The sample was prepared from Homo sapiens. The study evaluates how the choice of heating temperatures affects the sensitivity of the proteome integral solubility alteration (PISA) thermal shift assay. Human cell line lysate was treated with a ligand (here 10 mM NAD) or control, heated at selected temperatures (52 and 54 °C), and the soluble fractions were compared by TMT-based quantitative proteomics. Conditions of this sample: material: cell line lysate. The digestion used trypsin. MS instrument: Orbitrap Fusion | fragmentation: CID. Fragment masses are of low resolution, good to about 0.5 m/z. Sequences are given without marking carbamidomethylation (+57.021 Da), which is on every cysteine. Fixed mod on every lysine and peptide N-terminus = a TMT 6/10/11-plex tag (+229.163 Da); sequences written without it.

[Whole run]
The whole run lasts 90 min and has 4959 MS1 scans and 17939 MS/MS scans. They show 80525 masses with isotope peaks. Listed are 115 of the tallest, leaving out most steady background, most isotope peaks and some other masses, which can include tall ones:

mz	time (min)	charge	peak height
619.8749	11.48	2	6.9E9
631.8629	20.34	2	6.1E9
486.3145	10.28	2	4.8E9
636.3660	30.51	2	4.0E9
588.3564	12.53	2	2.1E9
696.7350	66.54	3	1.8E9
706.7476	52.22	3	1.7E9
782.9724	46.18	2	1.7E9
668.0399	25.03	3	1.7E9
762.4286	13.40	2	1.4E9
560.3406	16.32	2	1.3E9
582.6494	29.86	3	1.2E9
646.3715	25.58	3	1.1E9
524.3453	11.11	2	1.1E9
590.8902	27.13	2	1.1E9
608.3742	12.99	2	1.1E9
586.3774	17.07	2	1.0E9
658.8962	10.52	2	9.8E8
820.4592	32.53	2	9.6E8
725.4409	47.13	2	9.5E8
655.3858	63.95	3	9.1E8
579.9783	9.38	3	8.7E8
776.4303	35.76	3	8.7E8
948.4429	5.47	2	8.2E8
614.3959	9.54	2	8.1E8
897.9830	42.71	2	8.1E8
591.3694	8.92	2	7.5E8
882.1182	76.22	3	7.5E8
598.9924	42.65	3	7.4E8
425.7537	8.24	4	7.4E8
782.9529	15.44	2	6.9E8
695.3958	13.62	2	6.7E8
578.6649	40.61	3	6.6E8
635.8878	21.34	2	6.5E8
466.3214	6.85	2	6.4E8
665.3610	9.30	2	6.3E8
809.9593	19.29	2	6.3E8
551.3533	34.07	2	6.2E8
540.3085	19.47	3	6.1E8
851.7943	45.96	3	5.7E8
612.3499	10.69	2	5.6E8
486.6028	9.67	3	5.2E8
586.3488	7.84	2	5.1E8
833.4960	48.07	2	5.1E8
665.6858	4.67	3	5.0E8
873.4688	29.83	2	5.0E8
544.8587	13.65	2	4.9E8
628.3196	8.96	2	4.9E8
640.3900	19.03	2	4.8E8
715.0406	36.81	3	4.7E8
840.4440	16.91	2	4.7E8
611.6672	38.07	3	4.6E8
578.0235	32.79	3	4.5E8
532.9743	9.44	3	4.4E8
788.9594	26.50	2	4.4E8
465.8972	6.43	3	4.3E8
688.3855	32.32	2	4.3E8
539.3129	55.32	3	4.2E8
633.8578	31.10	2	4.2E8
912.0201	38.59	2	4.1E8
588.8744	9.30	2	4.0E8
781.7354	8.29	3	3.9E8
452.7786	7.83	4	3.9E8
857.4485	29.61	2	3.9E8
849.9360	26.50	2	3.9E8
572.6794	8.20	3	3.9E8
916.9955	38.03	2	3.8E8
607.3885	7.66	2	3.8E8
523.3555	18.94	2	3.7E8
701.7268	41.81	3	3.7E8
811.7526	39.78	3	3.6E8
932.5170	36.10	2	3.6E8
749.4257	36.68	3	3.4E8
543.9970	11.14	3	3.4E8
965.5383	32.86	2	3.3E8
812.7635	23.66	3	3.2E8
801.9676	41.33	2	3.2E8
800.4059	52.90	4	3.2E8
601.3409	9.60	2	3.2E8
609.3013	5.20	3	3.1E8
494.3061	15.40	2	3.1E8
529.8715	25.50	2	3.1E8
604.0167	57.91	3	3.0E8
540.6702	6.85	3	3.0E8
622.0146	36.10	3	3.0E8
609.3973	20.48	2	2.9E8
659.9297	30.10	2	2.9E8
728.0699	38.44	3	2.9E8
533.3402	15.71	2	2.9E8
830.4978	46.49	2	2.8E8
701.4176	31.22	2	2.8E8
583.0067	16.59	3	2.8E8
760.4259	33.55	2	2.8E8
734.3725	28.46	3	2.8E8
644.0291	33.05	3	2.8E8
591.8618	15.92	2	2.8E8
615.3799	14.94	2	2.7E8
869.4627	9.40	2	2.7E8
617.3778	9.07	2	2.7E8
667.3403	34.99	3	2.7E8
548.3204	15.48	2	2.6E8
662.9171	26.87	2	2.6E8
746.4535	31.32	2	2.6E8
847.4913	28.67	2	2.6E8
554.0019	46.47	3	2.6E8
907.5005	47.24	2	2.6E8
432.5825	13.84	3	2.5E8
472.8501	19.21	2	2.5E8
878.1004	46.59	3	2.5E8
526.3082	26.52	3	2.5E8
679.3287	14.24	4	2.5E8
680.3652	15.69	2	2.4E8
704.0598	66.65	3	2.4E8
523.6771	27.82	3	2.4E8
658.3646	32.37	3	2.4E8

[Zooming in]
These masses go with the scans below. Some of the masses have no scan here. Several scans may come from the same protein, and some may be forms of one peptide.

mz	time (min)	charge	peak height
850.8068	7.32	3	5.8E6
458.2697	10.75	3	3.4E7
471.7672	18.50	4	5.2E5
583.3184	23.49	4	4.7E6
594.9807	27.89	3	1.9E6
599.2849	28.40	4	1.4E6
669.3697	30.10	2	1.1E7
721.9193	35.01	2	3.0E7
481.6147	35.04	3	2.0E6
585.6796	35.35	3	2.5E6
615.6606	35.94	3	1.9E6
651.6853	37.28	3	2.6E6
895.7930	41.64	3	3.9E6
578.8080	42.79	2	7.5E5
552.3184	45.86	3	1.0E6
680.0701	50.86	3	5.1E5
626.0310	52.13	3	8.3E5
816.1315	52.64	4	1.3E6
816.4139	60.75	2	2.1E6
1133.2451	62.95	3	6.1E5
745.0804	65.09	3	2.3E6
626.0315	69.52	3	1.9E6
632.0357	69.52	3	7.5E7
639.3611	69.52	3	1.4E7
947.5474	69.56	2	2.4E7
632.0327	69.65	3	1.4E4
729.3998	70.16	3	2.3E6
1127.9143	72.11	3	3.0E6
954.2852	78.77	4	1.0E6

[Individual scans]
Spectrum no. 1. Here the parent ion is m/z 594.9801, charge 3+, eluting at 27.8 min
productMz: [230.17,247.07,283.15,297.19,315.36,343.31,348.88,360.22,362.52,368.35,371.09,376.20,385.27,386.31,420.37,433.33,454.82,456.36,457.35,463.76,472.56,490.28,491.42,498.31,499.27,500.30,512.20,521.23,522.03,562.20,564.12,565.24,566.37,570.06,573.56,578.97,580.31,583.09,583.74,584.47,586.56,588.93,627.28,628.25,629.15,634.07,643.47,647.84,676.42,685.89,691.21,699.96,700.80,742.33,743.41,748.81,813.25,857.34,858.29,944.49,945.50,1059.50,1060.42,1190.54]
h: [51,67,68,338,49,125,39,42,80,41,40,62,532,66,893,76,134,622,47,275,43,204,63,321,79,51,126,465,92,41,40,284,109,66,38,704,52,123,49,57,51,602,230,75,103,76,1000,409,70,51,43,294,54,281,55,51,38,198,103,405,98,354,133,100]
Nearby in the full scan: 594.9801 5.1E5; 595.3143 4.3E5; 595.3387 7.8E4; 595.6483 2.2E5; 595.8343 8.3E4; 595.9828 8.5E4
ID: LLHMDSDDEIPIR [0.99]
Peak assignments: 297.19: b3^2, 315.36: a1, 343.31: b1, 385.27: y3, 386.31: y3 M+1, 420.37: b5^2, 454.82: b6-18^2, 456.36: b2, 457.35: b2 M+1, 463.76: b6^2 or y8-18^2, 498.31: y4, 499.27: y4 M+1, 512.20: b7-18^2, 521.23: b7^2, 578.97: b8^2, 588.93: p-18^3, 627.28: y5, 628.25: y5 M+1, 643.47: b9^2, 699.96: b10^2, 742.33: y6, 743.41: y6 M+1, 857.34: y7, 858.29: y7 M+1, 944.49: y8, 945.50: y8 M+1, 1059.50: y9, 1060.42: y9 M+1, 1190.54: y10

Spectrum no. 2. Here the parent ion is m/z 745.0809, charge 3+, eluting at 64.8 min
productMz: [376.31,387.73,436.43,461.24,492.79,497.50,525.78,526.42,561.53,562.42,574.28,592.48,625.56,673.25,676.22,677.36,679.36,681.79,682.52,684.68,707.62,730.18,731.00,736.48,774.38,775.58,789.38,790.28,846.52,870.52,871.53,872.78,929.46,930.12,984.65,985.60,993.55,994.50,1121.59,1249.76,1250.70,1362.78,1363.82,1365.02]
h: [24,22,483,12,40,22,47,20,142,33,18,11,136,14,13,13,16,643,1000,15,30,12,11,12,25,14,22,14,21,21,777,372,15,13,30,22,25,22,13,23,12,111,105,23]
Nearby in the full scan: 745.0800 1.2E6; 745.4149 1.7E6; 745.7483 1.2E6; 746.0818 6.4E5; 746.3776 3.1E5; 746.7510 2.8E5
ID: MFPALGFGAQLPPDWK [0.99]
Peak assignments: 376.31: y1, 387.73: y4^2, 436.43: y5^2, 492.79: y6^2, 497.50: b7^2, 525.78: b8^2, 561.53: b9^2, 625.56: b10^2, 681.79: b11^2, 774.38: y4, 775.58: y4 M+1, 789.38: b5, 790.28: b5 M+1, 846.52: b6, 871.53: y5, 984.65: y6, 985.60: y6 M+1, 993.55: b7, 1121.59: b9, 1249.76: b10, 1250.70: b10 M+1, 1362.78: b11, 1363.82: b11 M+1

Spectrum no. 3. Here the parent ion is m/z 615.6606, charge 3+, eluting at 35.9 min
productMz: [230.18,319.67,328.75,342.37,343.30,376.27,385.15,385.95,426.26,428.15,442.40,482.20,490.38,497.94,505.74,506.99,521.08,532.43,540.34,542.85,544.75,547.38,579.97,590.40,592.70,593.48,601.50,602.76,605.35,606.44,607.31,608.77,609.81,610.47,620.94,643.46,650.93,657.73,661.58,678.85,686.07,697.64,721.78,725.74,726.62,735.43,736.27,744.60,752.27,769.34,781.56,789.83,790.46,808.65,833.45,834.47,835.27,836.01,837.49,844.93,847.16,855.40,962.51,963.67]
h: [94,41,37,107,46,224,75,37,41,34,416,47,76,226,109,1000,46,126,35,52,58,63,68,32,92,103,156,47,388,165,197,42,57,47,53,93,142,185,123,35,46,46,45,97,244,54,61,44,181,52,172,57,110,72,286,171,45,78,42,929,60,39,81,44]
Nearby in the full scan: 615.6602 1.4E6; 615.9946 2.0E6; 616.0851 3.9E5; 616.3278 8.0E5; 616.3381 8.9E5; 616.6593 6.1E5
ID: none found

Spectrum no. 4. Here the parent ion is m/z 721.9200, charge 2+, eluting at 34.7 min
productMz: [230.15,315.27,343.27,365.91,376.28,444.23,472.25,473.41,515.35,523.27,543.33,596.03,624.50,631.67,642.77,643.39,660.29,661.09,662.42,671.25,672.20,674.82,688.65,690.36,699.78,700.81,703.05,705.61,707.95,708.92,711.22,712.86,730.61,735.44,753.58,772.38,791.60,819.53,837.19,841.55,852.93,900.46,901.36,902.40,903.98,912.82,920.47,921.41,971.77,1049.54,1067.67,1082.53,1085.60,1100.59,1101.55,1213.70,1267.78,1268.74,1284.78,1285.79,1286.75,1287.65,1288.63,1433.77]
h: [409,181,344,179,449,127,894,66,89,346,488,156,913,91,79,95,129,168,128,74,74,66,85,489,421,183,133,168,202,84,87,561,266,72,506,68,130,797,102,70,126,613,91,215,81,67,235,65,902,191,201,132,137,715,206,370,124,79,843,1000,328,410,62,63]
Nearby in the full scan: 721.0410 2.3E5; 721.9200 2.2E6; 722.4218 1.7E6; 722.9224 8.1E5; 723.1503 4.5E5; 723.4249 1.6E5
ID: LEAFETFK [0.99]
Peak assignments: 315.27: a1, 343.27: b1, 376.28: y1, 444.23: a2, 472.25: b2, 473.41: b2 M+1, 515.35: a3, 523.27: y2, 543.33: b3, 624.50: y3, 662.42: a4, 690.36: b4, 712.86: p-18^2, 735.44: y4-18, 753.58: y4, 819.53: b5, 900.46: y5, 901.36: y5 M+1, 902.40: b6-18, 920.47: b6, 921.41: b6 M+1, 1049.54: b7-18, 1067.67: b7, 1082.53: y7-18, 1100.59: y7, 1101.55: y7 M+1

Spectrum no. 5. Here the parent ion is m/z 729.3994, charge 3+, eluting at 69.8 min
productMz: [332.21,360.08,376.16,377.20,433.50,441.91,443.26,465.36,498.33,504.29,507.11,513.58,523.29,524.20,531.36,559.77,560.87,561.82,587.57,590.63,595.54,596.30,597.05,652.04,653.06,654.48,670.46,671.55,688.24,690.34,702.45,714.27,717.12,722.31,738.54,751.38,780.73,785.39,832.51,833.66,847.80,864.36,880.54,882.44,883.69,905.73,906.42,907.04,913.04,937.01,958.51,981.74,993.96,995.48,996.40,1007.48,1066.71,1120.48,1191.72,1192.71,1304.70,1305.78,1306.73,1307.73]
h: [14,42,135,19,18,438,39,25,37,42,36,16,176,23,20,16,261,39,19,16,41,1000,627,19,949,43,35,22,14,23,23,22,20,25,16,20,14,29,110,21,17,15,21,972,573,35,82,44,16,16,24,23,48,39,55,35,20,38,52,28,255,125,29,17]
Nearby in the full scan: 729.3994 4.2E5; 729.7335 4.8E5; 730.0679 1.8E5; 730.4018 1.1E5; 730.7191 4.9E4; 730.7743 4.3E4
ID: TSITDMELALPDFFK [0.99]
Peak assignments: 376.16: y1, 377.20: y1 M+1, 441.91: y5^2, 498.33: y6^2, 504.29: b7^2, 523.29: y2, 524.20: y2 M+1, 560.87: b8^2, 596.30: b9^2, 653.06: b10^2, 670.46: y3, 785.39: y4, 832.51: b13^2, 882.44: y5, 906.42: b14^2, 995.48: y6, 1007.48: b7, 1066.71: y7, 1120.48: b8, 1304.70: b10, 1305.78: b10 M+1

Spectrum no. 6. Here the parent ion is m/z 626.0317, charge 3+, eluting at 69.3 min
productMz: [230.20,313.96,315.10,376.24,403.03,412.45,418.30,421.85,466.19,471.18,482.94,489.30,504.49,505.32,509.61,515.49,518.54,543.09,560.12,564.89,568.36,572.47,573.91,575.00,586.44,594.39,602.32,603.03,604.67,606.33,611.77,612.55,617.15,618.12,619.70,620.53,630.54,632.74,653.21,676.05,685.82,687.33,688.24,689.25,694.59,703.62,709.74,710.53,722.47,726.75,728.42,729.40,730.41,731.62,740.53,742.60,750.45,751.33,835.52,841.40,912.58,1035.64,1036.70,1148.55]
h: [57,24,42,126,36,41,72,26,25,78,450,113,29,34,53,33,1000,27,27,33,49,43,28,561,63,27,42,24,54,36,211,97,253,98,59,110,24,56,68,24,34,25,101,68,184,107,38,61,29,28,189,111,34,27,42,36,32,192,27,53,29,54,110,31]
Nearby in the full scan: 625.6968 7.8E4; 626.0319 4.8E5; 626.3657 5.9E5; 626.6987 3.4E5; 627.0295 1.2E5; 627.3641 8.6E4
ID: CANLFEALVGT[Dehydrated]LK [0.90]
Peak assignments: 376.24: y1, 482.94: b6^2, 489.30: y2, 518.54: b7^2, 572.47: y3, 575.00: b8^2, 688.24: b4, 694.59: b11^2, 728.42: y5, 729.40: y5 M+1, 751.33: b12^2, 835.52: b5, 912.58: y7, 1148.55: b8

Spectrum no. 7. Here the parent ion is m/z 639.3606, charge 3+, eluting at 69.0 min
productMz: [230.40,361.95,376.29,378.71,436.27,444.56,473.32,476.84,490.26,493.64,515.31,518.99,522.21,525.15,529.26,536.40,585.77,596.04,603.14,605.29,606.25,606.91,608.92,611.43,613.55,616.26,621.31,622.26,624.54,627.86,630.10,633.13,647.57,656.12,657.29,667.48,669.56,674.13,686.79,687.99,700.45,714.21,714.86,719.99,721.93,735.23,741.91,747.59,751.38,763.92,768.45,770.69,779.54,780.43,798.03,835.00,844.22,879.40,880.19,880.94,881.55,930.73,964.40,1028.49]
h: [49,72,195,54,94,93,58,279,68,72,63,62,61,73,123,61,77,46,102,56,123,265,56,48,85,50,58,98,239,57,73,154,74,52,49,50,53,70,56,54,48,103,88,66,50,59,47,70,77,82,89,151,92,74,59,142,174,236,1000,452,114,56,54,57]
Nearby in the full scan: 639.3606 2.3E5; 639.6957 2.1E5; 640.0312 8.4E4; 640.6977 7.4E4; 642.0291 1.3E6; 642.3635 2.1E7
ID: not identified

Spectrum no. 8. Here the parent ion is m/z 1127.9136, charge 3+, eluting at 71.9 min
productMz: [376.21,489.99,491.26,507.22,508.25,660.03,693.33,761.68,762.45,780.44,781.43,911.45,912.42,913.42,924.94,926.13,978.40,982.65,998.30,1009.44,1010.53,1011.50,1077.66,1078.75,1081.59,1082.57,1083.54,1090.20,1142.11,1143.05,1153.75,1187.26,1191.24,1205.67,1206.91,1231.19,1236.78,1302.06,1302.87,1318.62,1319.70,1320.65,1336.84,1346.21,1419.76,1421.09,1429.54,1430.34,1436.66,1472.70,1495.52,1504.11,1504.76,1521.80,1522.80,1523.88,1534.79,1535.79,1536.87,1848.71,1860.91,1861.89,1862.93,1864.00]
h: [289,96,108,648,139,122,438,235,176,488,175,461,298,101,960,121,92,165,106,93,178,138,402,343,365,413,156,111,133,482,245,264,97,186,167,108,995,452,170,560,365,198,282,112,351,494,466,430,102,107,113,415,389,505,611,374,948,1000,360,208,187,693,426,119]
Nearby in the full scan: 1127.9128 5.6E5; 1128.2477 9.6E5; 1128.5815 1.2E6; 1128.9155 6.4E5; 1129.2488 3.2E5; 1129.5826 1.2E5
ID: NFPDQFVQITDPTQPETIAVMSWMK [0.99]
Peak assignments: 376.21: y1, 489.99: b6^2, 491.26: b2, 507.22: y2, 508.25: y2 M+1, 660.03: b9^2, 693.33: y3, 761.68: y11^2, 780.44: y4, 781.43: y4 M+1, 911.45: y5, 912.42: y5 M+1, 924.94: y14^2, 978.40: b6, 1010.53: y6, 1011.50: y6 M+1, 1077.66: b7, 1078.75: b7 M+1, 1081.59: y7, 1142.11: b18-18^2, 1205.67: b8, 1302.06: b21^2, 1318.62: b9, 1319.70: b9 M+1, 1419.76: b10, 1504.11: b24^2, 1504.76: y11-17, 1521.80: y11, 1534.79: b11, 1535.79: b11 M+1, 1860.91: b14

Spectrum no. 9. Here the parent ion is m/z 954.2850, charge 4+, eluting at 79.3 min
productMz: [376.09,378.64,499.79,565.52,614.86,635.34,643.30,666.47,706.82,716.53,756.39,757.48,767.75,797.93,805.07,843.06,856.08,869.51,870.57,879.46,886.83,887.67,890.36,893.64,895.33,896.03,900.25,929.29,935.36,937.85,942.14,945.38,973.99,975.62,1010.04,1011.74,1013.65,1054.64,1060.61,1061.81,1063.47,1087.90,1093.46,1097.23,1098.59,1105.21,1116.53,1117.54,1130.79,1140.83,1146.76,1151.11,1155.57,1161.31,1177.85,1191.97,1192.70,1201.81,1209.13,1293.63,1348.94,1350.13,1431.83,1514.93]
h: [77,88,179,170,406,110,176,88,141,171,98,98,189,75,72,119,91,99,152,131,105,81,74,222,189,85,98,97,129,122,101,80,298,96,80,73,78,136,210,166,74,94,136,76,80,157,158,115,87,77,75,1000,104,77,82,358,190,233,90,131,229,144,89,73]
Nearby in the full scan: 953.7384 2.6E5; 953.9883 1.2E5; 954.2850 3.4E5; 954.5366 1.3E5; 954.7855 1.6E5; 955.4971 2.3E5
ID: TQAILLEMVGDLPDADIKPPENVLFVCK with an M+1 precursor [0.90]
Peak assignments: 376.09: y1, 614.86: b9^2, 635.34: y3, 643.30: b4, 716.53: y10^2, 756.39: b5, 767.75: y16^3, 869.51: b6, 895.33: y5 or y11^2, 1151.11: y16^2, 1191.97: b18^2, 1293.63: y19^2, 1431.83: y10

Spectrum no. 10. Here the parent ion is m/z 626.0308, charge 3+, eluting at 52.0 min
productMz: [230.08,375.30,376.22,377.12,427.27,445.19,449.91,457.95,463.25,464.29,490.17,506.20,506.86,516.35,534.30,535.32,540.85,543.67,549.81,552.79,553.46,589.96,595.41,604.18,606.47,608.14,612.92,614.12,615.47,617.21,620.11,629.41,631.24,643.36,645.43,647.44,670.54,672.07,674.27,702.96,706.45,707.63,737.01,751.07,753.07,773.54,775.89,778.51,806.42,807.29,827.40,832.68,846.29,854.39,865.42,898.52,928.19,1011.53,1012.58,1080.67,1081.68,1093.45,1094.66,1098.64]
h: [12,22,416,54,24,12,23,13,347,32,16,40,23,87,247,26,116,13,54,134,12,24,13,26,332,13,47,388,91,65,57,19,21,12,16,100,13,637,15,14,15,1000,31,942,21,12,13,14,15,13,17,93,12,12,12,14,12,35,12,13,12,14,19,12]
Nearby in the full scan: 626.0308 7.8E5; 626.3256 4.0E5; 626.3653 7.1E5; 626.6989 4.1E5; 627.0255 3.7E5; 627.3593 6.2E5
ID: NTWPVAISMLASK [0.99]
Peak assignments: 376.22: y1, 377.12: y1 M+1, 427.27: b2-18, 449.91: b6^2, 463.25: y2, 464.29: y2 M+1, 506.20: b7^2, 516.35: y8-18^2 or y3-18, 534.30: y3, 535.32: y3 M+1, 540.85: b8-18^2, 549.81: b8^2, 606.47: b9-18^2, 615.47: b9^2, 620.11: p-18^3, 631.24: b3, 647.44: y4, 672.07: b10^2, 707.63: b11^2, 751.07: b12^2, 1011.53: b7, 1012.58: b7 M+1

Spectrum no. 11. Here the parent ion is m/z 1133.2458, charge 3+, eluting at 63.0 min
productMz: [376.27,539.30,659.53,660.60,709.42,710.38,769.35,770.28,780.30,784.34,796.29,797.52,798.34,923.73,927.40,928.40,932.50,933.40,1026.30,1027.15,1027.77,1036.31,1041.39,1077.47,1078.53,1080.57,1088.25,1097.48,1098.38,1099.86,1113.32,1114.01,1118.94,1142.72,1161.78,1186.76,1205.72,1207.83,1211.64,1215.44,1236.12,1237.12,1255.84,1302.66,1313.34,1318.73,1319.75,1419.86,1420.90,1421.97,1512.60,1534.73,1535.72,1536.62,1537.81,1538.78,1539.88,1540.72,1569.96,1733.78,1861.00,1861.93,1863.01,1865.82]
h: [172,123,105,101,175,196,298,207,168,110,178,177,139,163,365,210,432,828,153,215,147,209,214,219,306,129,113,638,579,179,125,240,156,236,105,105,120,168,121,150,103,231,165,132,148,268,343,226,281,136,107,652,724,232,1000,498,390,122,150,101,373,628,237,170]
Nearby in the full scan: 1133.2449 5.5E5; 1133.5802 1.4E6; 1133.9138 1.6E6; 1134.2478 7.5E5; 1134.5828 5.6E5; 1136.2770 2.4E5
Compared with scan 8, this peptide measures about 16.00 Da heavier. Shared peaks include that scan's b7, b8, b9, b10, b11, b14 and y1. Moved by the same mass: that scan's y3 to 709.42, y4 to 796.29, y5 to 927.40, y6 to 1026.30, y7 to 1097.48.
ID: NFPDQFVQITDPTQPETIAVMSWM[Oxidation]K [0.95]
Peak assignments: 376.27: y1, 709.42: y3, 769.35: y11^2, 796.29: y4, 927.40: y5, 928.40: y5 M+1, 932.50: y14^2, 1026.30: y6, 1077.47: b7, 1080.57: y7-17, 1088.25: y17-18^2, 1097.48: y7, 1186.76: b19^2, 1205.72: b8, 1236.12: b20^2, 1318.73: b9, 1419.86: b10, 1534.73: b11, 1535.72: b11 M+1, 1537.81: y11, 1538.78: y11 M+1, 1861.00: b14

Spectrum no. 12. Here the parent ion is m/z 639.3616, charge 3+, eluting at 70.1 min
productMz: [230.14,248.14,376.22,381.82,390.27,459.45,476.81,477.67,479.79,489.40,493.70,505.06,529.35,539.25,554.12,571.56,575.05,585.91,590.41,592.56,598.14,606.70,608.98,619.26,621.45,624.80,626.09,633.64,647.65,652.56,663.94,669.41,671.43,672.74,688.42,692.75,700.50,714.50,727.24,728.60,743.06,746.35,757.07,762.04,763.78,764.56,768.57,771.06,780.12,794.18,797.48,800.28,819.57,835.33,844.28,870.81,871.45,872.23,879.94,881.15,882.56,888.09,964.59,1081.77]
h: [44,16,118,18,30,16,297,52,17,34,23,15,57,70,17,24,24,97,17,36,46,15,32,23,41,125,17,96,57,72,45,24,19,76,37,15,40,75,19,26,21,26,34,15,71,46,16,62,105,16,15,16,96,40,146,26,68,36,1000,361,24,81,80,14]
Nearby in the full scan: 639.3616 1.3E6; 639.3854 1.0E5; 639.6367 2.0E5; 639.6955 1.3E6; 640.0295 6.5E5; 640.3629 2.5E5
ID: no peptide assigned

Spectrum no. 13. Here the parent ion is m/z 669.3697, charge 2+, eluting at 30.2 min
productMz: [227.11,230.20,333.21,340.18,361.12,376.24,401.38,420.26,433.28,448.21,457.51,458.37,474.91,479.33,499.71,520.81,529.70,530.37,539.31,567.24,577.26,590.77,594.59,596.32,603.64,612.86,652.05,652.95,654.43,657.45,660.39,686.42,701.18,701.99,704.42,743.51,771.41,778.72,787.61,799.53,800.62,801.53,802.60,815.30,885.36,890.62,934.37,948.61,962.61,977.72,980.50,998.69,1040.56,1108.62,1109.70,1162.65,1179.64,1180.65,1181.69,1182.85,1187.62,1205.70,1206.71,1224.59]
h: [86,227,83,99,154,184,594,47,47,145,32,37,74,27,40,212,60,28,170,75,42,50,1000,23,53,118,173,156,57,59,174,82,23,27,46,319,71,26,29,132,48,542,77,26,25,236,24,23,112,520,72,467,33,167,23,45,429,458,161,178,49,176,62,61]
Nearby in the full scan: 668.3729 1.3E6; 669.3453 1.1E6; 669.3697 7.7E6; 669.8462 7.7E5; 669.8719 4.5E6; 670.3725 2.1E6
ID: MSFGFYK [0.99]
Peak assignments: 333.21: a1, 361.12: b1, 376.24: y1, 420.26: a2, 448.21: b2, 539.31: y2, 567.24: a3, 577.26: b3-18, 660.39: p-18^2, 686.42: y3, 743.51: y4, 771.41: a5, 799.53: b5, 800.62: b5 M+1, 890.62: y5, 962.61: b6, 977.72: y6

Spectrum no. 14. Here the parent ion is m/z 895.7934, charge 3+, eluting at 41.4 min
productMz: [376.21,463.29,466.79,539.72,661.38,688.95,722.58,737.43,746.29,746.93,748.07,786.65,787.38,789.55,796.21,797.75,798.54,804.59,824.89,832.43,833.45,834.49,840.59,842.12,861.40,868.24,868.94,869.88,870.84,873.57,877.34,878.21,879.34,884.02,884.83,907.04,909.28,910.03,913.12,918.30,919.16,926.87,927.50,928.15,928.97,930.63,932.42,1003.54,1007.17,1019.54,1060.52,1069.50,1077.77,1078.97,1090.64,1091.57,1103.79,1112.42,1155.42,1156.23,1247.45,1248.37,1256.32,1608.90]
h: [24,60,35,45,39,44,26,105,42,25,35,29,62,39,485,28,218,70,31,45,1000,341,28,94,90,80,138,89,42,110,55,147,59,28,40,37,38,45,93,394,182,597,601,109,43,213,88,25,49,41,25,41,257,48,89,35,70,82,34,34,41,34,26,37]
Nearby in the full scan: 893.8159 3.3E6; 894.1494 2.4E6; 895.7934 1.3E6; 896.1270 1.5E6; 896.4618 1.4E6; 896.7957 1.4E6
ID: GSGLGSPTSSFNSTVFGPSSLNSLR [0.90]
Peak assignments: 661.38: b12^2, 796.21: b15-18^2, 873.57: y8, 907.04: b17^2, 930.63: y9, 1077.77: y10, 1078.97: y10 M+1, 1156.23: b22^2, 1256.32: b24^2, 1608.90: b15

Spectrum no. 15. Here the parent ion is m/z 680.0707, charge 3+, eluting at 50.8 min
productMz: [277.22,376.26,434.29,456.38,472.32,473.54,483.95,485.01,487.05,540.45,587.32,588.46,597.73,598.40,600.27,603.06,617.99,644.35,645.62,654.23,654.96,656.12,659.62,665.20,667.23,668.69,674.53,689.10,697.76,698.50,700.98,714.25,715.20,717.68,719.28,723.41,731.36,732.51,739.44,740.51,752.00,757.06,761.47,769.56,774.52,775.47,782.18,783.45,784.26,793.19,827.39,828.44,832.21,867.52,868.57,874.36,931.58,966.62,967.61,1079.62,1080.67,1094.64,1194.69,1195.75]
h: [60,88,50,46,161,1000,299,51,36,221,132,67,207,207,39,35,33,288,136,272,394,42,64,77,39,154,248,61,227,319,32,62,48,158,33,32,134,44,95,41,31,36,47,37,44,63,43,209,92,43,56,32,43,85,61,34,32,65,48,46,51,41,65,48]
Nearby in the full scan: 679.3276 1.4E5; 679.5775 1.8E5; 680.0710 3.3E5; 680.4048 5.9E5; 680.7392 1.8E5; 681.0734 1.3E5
ID: ELPGLQVLDLSGNPK [0.99]
Peak assignments: 376.26: y1, 472.32: b2, 473.54: y2, 483.95: b7^2, 540.45: b8^2, 587.32: y3, 588.46: y3 M+1, 597.73: b9^2, 644.35: y4, 645.62: b10-18^2, 654.23: b10^2, 697.76: b11^2 or y11-18^2, 717.68: b12-18^2, 731.36: y5, 732.51: y5 M+1, 739.44: b5, 740.51: b5 M+1, 783.45: b13^2, 867.52: b6, 868.57: b6 M+1, 966.62: b7, 967.61: b7 M+1, 1079.62: b8, 1194.69: b9, 1195.75: b9 M+1

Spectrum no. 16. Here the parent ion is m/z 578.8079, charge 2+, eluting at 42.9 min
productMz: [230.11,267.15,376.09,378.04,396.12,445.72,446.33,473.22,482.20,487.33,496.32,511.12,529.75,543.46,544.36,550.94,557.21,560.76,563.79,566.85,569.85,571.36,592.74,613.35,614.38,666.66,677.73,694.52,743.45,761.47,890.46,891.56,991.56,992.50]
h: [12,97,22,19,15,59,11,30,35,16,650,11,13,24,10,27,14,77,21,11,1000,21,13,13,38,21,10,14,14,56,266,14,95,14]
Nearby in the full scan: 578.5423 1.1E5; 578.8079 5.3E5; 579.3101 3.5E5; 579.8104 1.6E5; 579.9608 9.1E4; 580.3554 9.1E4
ID: ALEAFETF [0.99]
Peak assignments: 267.15: y2, 569.85: p-18^2, 761.47: b5, 890.46: b6, 891.56: b6 M+1, 991.56: b7, 992.50: b7 M+1

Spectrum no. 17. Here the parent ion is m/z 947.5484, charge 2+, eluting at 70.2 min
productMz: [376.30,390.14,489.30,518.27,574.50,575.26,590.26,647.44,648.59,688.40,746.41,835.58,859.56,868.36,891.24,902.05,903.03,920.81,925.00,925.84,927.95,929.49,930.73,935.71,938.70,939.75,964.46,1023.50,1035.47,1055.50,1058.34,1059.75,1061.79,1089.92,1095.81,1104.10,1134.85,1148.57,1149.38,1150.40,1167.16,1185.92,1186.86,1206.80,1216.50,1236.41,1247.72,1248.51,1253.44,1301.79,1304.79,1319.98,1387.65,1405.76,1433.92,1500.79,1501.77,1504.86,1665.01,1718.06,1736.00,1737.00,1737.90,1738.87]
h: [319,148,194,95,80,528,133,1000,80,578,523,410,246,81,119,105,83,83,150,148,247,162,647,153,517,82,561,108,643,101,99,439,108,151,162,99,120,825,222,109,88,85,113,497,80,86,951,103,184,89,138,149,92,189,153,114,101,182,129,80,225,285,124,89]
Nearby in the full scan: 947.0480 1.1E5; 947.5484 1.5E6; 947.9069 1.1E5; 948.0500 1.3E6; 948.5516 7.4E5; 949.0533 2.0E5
Relative to scan 6, this peptide measures about 18.01 Da heavier. Shared peaks include scan 6's b4, b5, b8, y1 and y2. Moved by the same mass: that scan's y5 to 746.41, y7 to 930.73.
ID: CANLFEALVGTLK [0.99]
Peak assignments: 376.30: y1, 390.14: b1, 489.30: y2, 575.26: b3, 647.44: y4, 648.59: y4 M+1, 688.40: b4, 746.41: y5, 835.58: b5, 859.56: y6, 930.73: y7, 938.70: p-18^2, 964.46: b6, 1035.47: b7, 1059.75: y8, 1148.57: b8, 1149.38: b8 M+1, 1206.80: y9, 1247.72: b9, 1301.79: y10-18, 1304.79: b10, 1319.98: y10, 1387.65: b11-18, 1405.76: b11, 1433.92: y11, 1500.79: b12-18, 1504.86: y12

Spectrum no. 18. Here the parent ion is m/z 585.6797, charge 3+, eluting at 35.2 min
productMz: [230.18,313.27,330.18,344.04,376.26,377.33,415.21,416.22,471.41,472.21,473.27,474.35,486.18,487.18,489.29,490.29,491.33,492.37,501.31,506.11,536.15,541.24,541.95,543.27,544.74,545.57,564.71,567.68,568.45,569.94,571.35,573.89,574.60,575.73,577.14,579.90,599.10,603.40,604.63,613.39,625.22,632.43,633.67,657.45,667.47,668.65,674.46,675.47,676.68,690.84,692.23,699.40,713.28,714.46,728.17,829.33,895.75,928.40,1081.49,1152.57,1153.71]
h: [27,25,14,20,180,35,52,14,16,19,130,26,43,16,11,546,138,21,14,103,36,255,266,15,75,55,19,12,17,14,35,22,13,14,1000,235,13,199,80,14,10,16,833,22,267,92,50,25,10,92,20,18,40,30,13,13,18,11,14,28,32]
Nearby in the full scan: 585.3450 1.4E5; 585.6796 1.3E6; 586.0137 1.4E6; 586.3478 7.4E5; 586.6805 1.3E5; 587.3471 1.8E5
ID: QLPVPMDAALNK [0.99]
Peak assignments: 376.26: y1, 377.33: y1 M+1, 473.27: y2-17, 474.35: y2-17 M+1, 490.29: y2, 491.33: y2 M+1, 506.11: b7^2, 541.24: b8^2, 544.74: y8^2, 577.14: b9^2, 579.90: p-18^3, 603.40: y3, 633.67: b10^2, 657.45: y4-17, 667.47: b4, 668.65: b4 M+1, 674.46: y4, 675.47: y4 M+1, 1152.57: b9

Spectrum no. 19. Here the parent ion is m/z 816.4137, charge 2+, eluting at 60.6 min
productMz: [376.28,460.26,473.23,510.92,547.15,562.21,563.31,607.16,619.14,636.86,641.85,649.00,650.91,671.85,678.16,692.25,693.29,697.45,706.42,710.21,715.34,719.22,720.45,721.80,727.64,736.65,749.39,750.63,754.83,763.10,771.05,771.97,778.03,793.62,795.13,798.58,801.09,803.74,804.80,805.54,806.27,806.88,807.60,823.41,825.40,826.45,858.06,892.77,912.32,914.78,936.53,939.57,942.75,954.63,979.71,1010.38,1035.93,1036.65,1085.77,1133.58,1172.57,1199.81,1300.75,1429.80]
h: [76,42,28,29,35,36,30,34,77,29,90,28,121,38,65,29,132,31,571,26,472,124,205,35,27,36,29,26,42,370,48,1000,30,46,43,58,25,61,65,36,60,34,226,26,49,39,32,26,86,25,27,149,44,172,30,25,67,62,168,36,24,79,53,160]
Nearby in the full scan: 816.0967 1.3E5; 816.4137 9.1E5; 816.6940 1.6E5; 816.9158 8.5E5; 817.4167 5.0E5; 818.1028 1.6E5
ID: TEFLSFMNTELA [0.99]
Peak assignments: 460.26: b2, 720.45: b4, 825.40: y7, 912.32: y8, 936.53: b6-18, 954.63: b6, 1085.77: b7, 1172.57: y10, 1199.81: b8, 1300.75: b9, 1429.80: b10

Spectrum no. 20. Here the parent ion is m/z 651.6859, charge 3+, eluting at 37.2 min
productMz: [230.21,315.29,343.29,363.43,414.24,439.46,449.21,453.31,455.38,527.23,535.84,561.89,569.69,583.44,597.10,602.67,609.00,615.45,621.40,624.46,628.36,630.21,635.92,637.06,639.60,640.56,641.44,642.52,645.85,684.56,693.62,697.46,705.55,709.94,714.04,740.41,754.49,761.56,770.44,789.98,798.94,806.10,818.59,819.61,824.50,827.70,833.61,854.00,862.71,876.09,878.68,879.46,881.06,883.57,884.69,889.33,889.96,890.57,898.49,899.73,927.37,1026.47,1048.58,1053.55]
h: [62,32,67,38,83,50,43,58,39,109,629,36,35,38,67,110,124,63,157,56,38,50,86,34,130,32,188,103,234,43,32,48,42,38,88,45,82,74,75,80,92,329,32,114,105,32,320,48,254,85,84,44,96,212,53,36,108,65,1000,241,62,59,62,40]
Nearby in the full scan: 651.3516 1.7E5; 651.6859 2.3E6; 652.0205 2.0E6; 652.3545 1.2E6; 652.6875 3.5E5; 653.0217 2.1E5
ID: IALNLEGCALSQGSLR plus a sodium ion in place of a proton (+21.982 Da), site not determined [0.40]
Peak assignments: 343.29: b1, 414.24: b2, 527.23: b3, 561.89: b8^2, 641.44: b4, 642.52: b4 M+1, 645.85: p-18^3, 697.46: b11^2, 714.04: y13^2, 754.49: b5, 770.44: y14^2, 789.98: b13^2, 806.10: y15^2, 824.50: b14-18^2, 833.61: b14^2, 881.06: b15-18^2, 889.96: b15^2, 1048.58: y10

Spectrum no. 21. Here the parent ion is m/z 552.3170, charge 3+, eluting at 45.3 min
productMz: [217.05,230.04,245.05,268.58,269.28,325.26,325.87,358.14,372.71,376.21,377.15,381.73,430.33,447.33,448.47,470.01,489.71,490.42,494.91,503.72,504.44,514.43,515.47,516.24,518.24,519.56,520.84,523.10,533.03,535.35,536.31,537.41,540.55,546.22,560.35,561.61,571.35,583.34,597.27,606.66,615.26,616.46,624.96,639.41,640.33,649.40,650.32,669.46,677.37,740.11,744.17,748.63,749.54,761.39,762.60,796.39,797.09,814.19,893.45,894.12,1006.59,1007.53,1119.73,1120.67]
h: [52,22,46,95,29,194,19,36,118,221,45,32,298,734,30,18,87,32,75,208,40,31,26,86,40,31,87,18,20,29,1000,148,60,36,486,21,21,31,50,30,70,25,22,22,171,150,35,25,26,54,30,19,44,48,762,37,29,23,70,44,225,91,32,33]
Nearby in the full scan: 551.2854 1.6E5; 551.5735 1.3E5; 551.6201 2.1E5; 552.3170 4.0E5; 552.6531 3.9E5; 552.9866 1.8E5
ID: NGLTFPFICK [0.99]
Peak assignments: 268.58: y2^2, 325.26: y3^2, 372.71: b5-18^2, 376.21: y1, 377.15: y1 M+1, 381.73: b5^2, 430.33: b6^2, 447.33: y5^2, 503.72: b7^2, 514.43: b3, 520.84: y6^2, 536.31: y2, 537.41: y2 M+1, 560.35: b8^2, 571.35: y7^2, 597.27: b4-18, 615.26: b4, 616.46: b4 M+1, 640.33: b9^2, 649.40: y3, 650.32: y3 M+1, 762.60: b5, 796.39: y4, 893.45: y5, 1006.59: b7, 1007.53: b7 M+1, 1119.73: b8

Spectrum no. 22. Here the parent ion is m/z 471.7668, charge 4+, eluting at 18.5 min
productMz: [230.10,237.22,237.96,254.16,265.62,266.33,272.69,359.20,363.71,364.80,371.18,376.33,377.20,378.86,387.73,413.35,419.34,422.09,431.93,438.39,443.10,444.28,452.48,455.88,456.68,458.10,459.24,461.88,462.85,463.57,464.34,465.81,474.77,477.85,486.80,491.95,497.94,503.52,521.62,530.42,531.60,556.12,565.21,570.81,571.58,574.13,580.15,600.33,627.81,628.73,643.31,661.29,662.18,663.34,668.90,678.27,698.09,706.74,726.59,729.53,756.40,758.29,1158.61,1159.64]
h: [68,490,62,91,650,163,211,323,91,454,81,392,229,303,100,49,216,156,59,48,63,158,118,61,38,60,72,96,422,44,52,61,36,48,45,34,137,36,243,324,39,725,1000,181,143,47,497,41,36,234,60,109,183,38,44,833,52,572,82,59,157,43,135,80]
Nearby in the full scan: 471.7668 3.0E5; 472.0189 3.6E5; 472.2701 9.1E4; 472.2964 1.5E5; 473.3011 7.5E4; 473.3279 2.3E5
ID: no peptide assigned

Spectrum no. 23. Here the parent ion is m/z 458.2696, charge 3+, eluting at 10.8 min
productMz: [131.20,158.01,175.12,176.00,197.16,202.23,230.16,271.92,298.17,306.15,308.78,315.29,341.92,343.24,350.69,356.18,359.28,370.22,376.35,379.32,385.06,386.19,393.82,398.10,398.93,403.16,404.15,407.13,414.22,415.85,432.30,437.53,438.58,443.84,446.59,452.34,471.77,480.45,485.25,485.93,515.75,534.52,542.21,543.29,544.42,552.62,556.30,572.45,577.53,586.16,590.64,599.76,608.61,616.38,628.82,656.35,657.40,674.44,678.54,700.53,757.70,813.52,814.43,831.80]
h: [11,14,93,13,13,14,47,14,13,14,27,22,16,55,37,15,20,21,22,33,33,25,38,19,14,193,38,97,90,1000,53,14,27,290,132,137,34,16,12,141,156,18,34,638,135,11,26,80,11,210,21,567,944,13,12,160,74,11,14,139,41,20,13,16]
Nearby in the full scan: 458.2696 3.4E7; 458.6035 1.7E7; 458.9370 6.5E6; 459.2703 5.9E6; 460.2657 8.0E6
ID: LAELTGRPMR [0.99]
Peak assignments: 175.12: y1, 308.78: y5^2, 315.29: a1, 343.24: b1, 370.22: b5-18^2, 379.32: b5^2, 403.16: y3, 404.15: y3 M+1, 414.22: b2, 415.85: y7^2, 452.34: p-18^3, 485.93: b7^2, 515.75: y9^2, 542.21: y4-17, 543.29: b3, 544.42: b3 M+1, 599.76: b9^2, 656.35: b4, 657.40: b4 M+1

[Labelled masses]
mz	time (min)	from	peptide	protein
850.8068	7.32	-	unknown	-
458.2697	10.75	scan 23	LAELTGRPMR	BRCC3
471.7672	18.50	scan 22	unknown	-
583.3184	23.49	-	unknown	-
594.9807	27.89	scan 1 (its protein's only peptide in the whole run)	LLHMDSDDEIPIR	CSPP1 (rests on one peptide)
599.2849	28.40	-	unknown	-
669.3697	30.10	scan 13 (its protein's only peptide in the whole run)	MSFGFYK	KIAA0930 (rests on one peptide)
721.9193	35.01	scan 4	LEAFETFK	SORD
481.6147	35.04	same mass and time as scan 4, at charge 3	LEAFETFK	SORD
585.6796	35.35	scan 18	QLPVPMDAALNK	USP5
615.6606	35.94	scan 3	unknown	-
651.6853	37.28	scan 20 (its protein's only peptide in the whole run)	IALNLEGCALSQGSLR and a sodium ion in place of a proton (+21.982 Da), position not fixed by the fragments (only a guess)	OGFR, if the peptide is right (rests on one peptide)
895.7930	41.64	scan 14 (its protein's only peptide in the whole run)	GSGLGSPTSSFNSTVFGPSSLNSLR	FOXO3 (rests on one peptide)
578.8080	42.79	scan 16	ALEAFETF	SORD
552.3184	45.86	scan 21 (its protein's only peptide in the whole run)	NGLTFPFICK	ITPK1 (rests on one peptide)
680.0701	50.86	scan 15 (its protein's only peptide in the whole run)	ELPGLQVLDLSGNPK	TSKU (rests on one peptide)
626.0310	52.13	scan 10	NTWPVAISMLASK	SORD
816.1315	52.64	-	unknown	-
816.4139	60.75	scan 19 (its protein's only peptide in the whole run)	TEFLSFMNTELA	S100A11 (rests on one peptide)
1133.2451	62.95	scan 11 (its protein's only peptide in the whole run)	NFPDQFVQITDPTQPETIAVMSWM[Oxidation]K	CPD (rests on one peptide)
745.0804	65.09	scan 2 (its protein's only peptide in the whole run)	MFPALGFGAQLPPDWK	CPNE2 (rests on one peptide)
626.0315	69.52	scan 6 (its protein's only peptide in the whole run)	CANLFEALVGT[Dehydrated]LK	ABRACL (rests on one peptide)
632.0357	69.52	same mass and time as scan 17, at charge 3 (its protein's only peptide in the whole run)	CANLFEALVGTLK	ABRACL (rests on one peptide)
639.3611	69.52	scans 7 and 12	unknown	-
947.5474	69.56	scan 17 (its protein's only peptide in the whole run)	CANLFEALVGTLK	ABRACL (rests on one peptide)
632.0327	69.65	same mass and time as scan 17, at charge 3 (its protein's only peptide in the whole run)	CANLFEALVGTLK	ABRACL (rests on one peptide)
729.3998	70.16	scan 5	TSITDMELALPDFFK	CRTAP
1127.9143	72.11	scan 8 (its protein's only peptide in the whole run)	NFPDQFVQITDPTQPETIAVMSWMK	CPD (rests on one peptide)
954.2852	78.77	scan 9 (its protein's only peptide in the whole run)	TQAILLEMVGDLPDADIKPPENVLFVCK with an M+1 precursor	PPIL4 (rests on one peptide)

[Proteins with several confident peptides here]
- Scans 4, 10 and 16: 3 peptides of Sorbitol dehydrogenase (SORD, Q00796). These scans cover residues 302-314 and 331-339 of its 357 residues.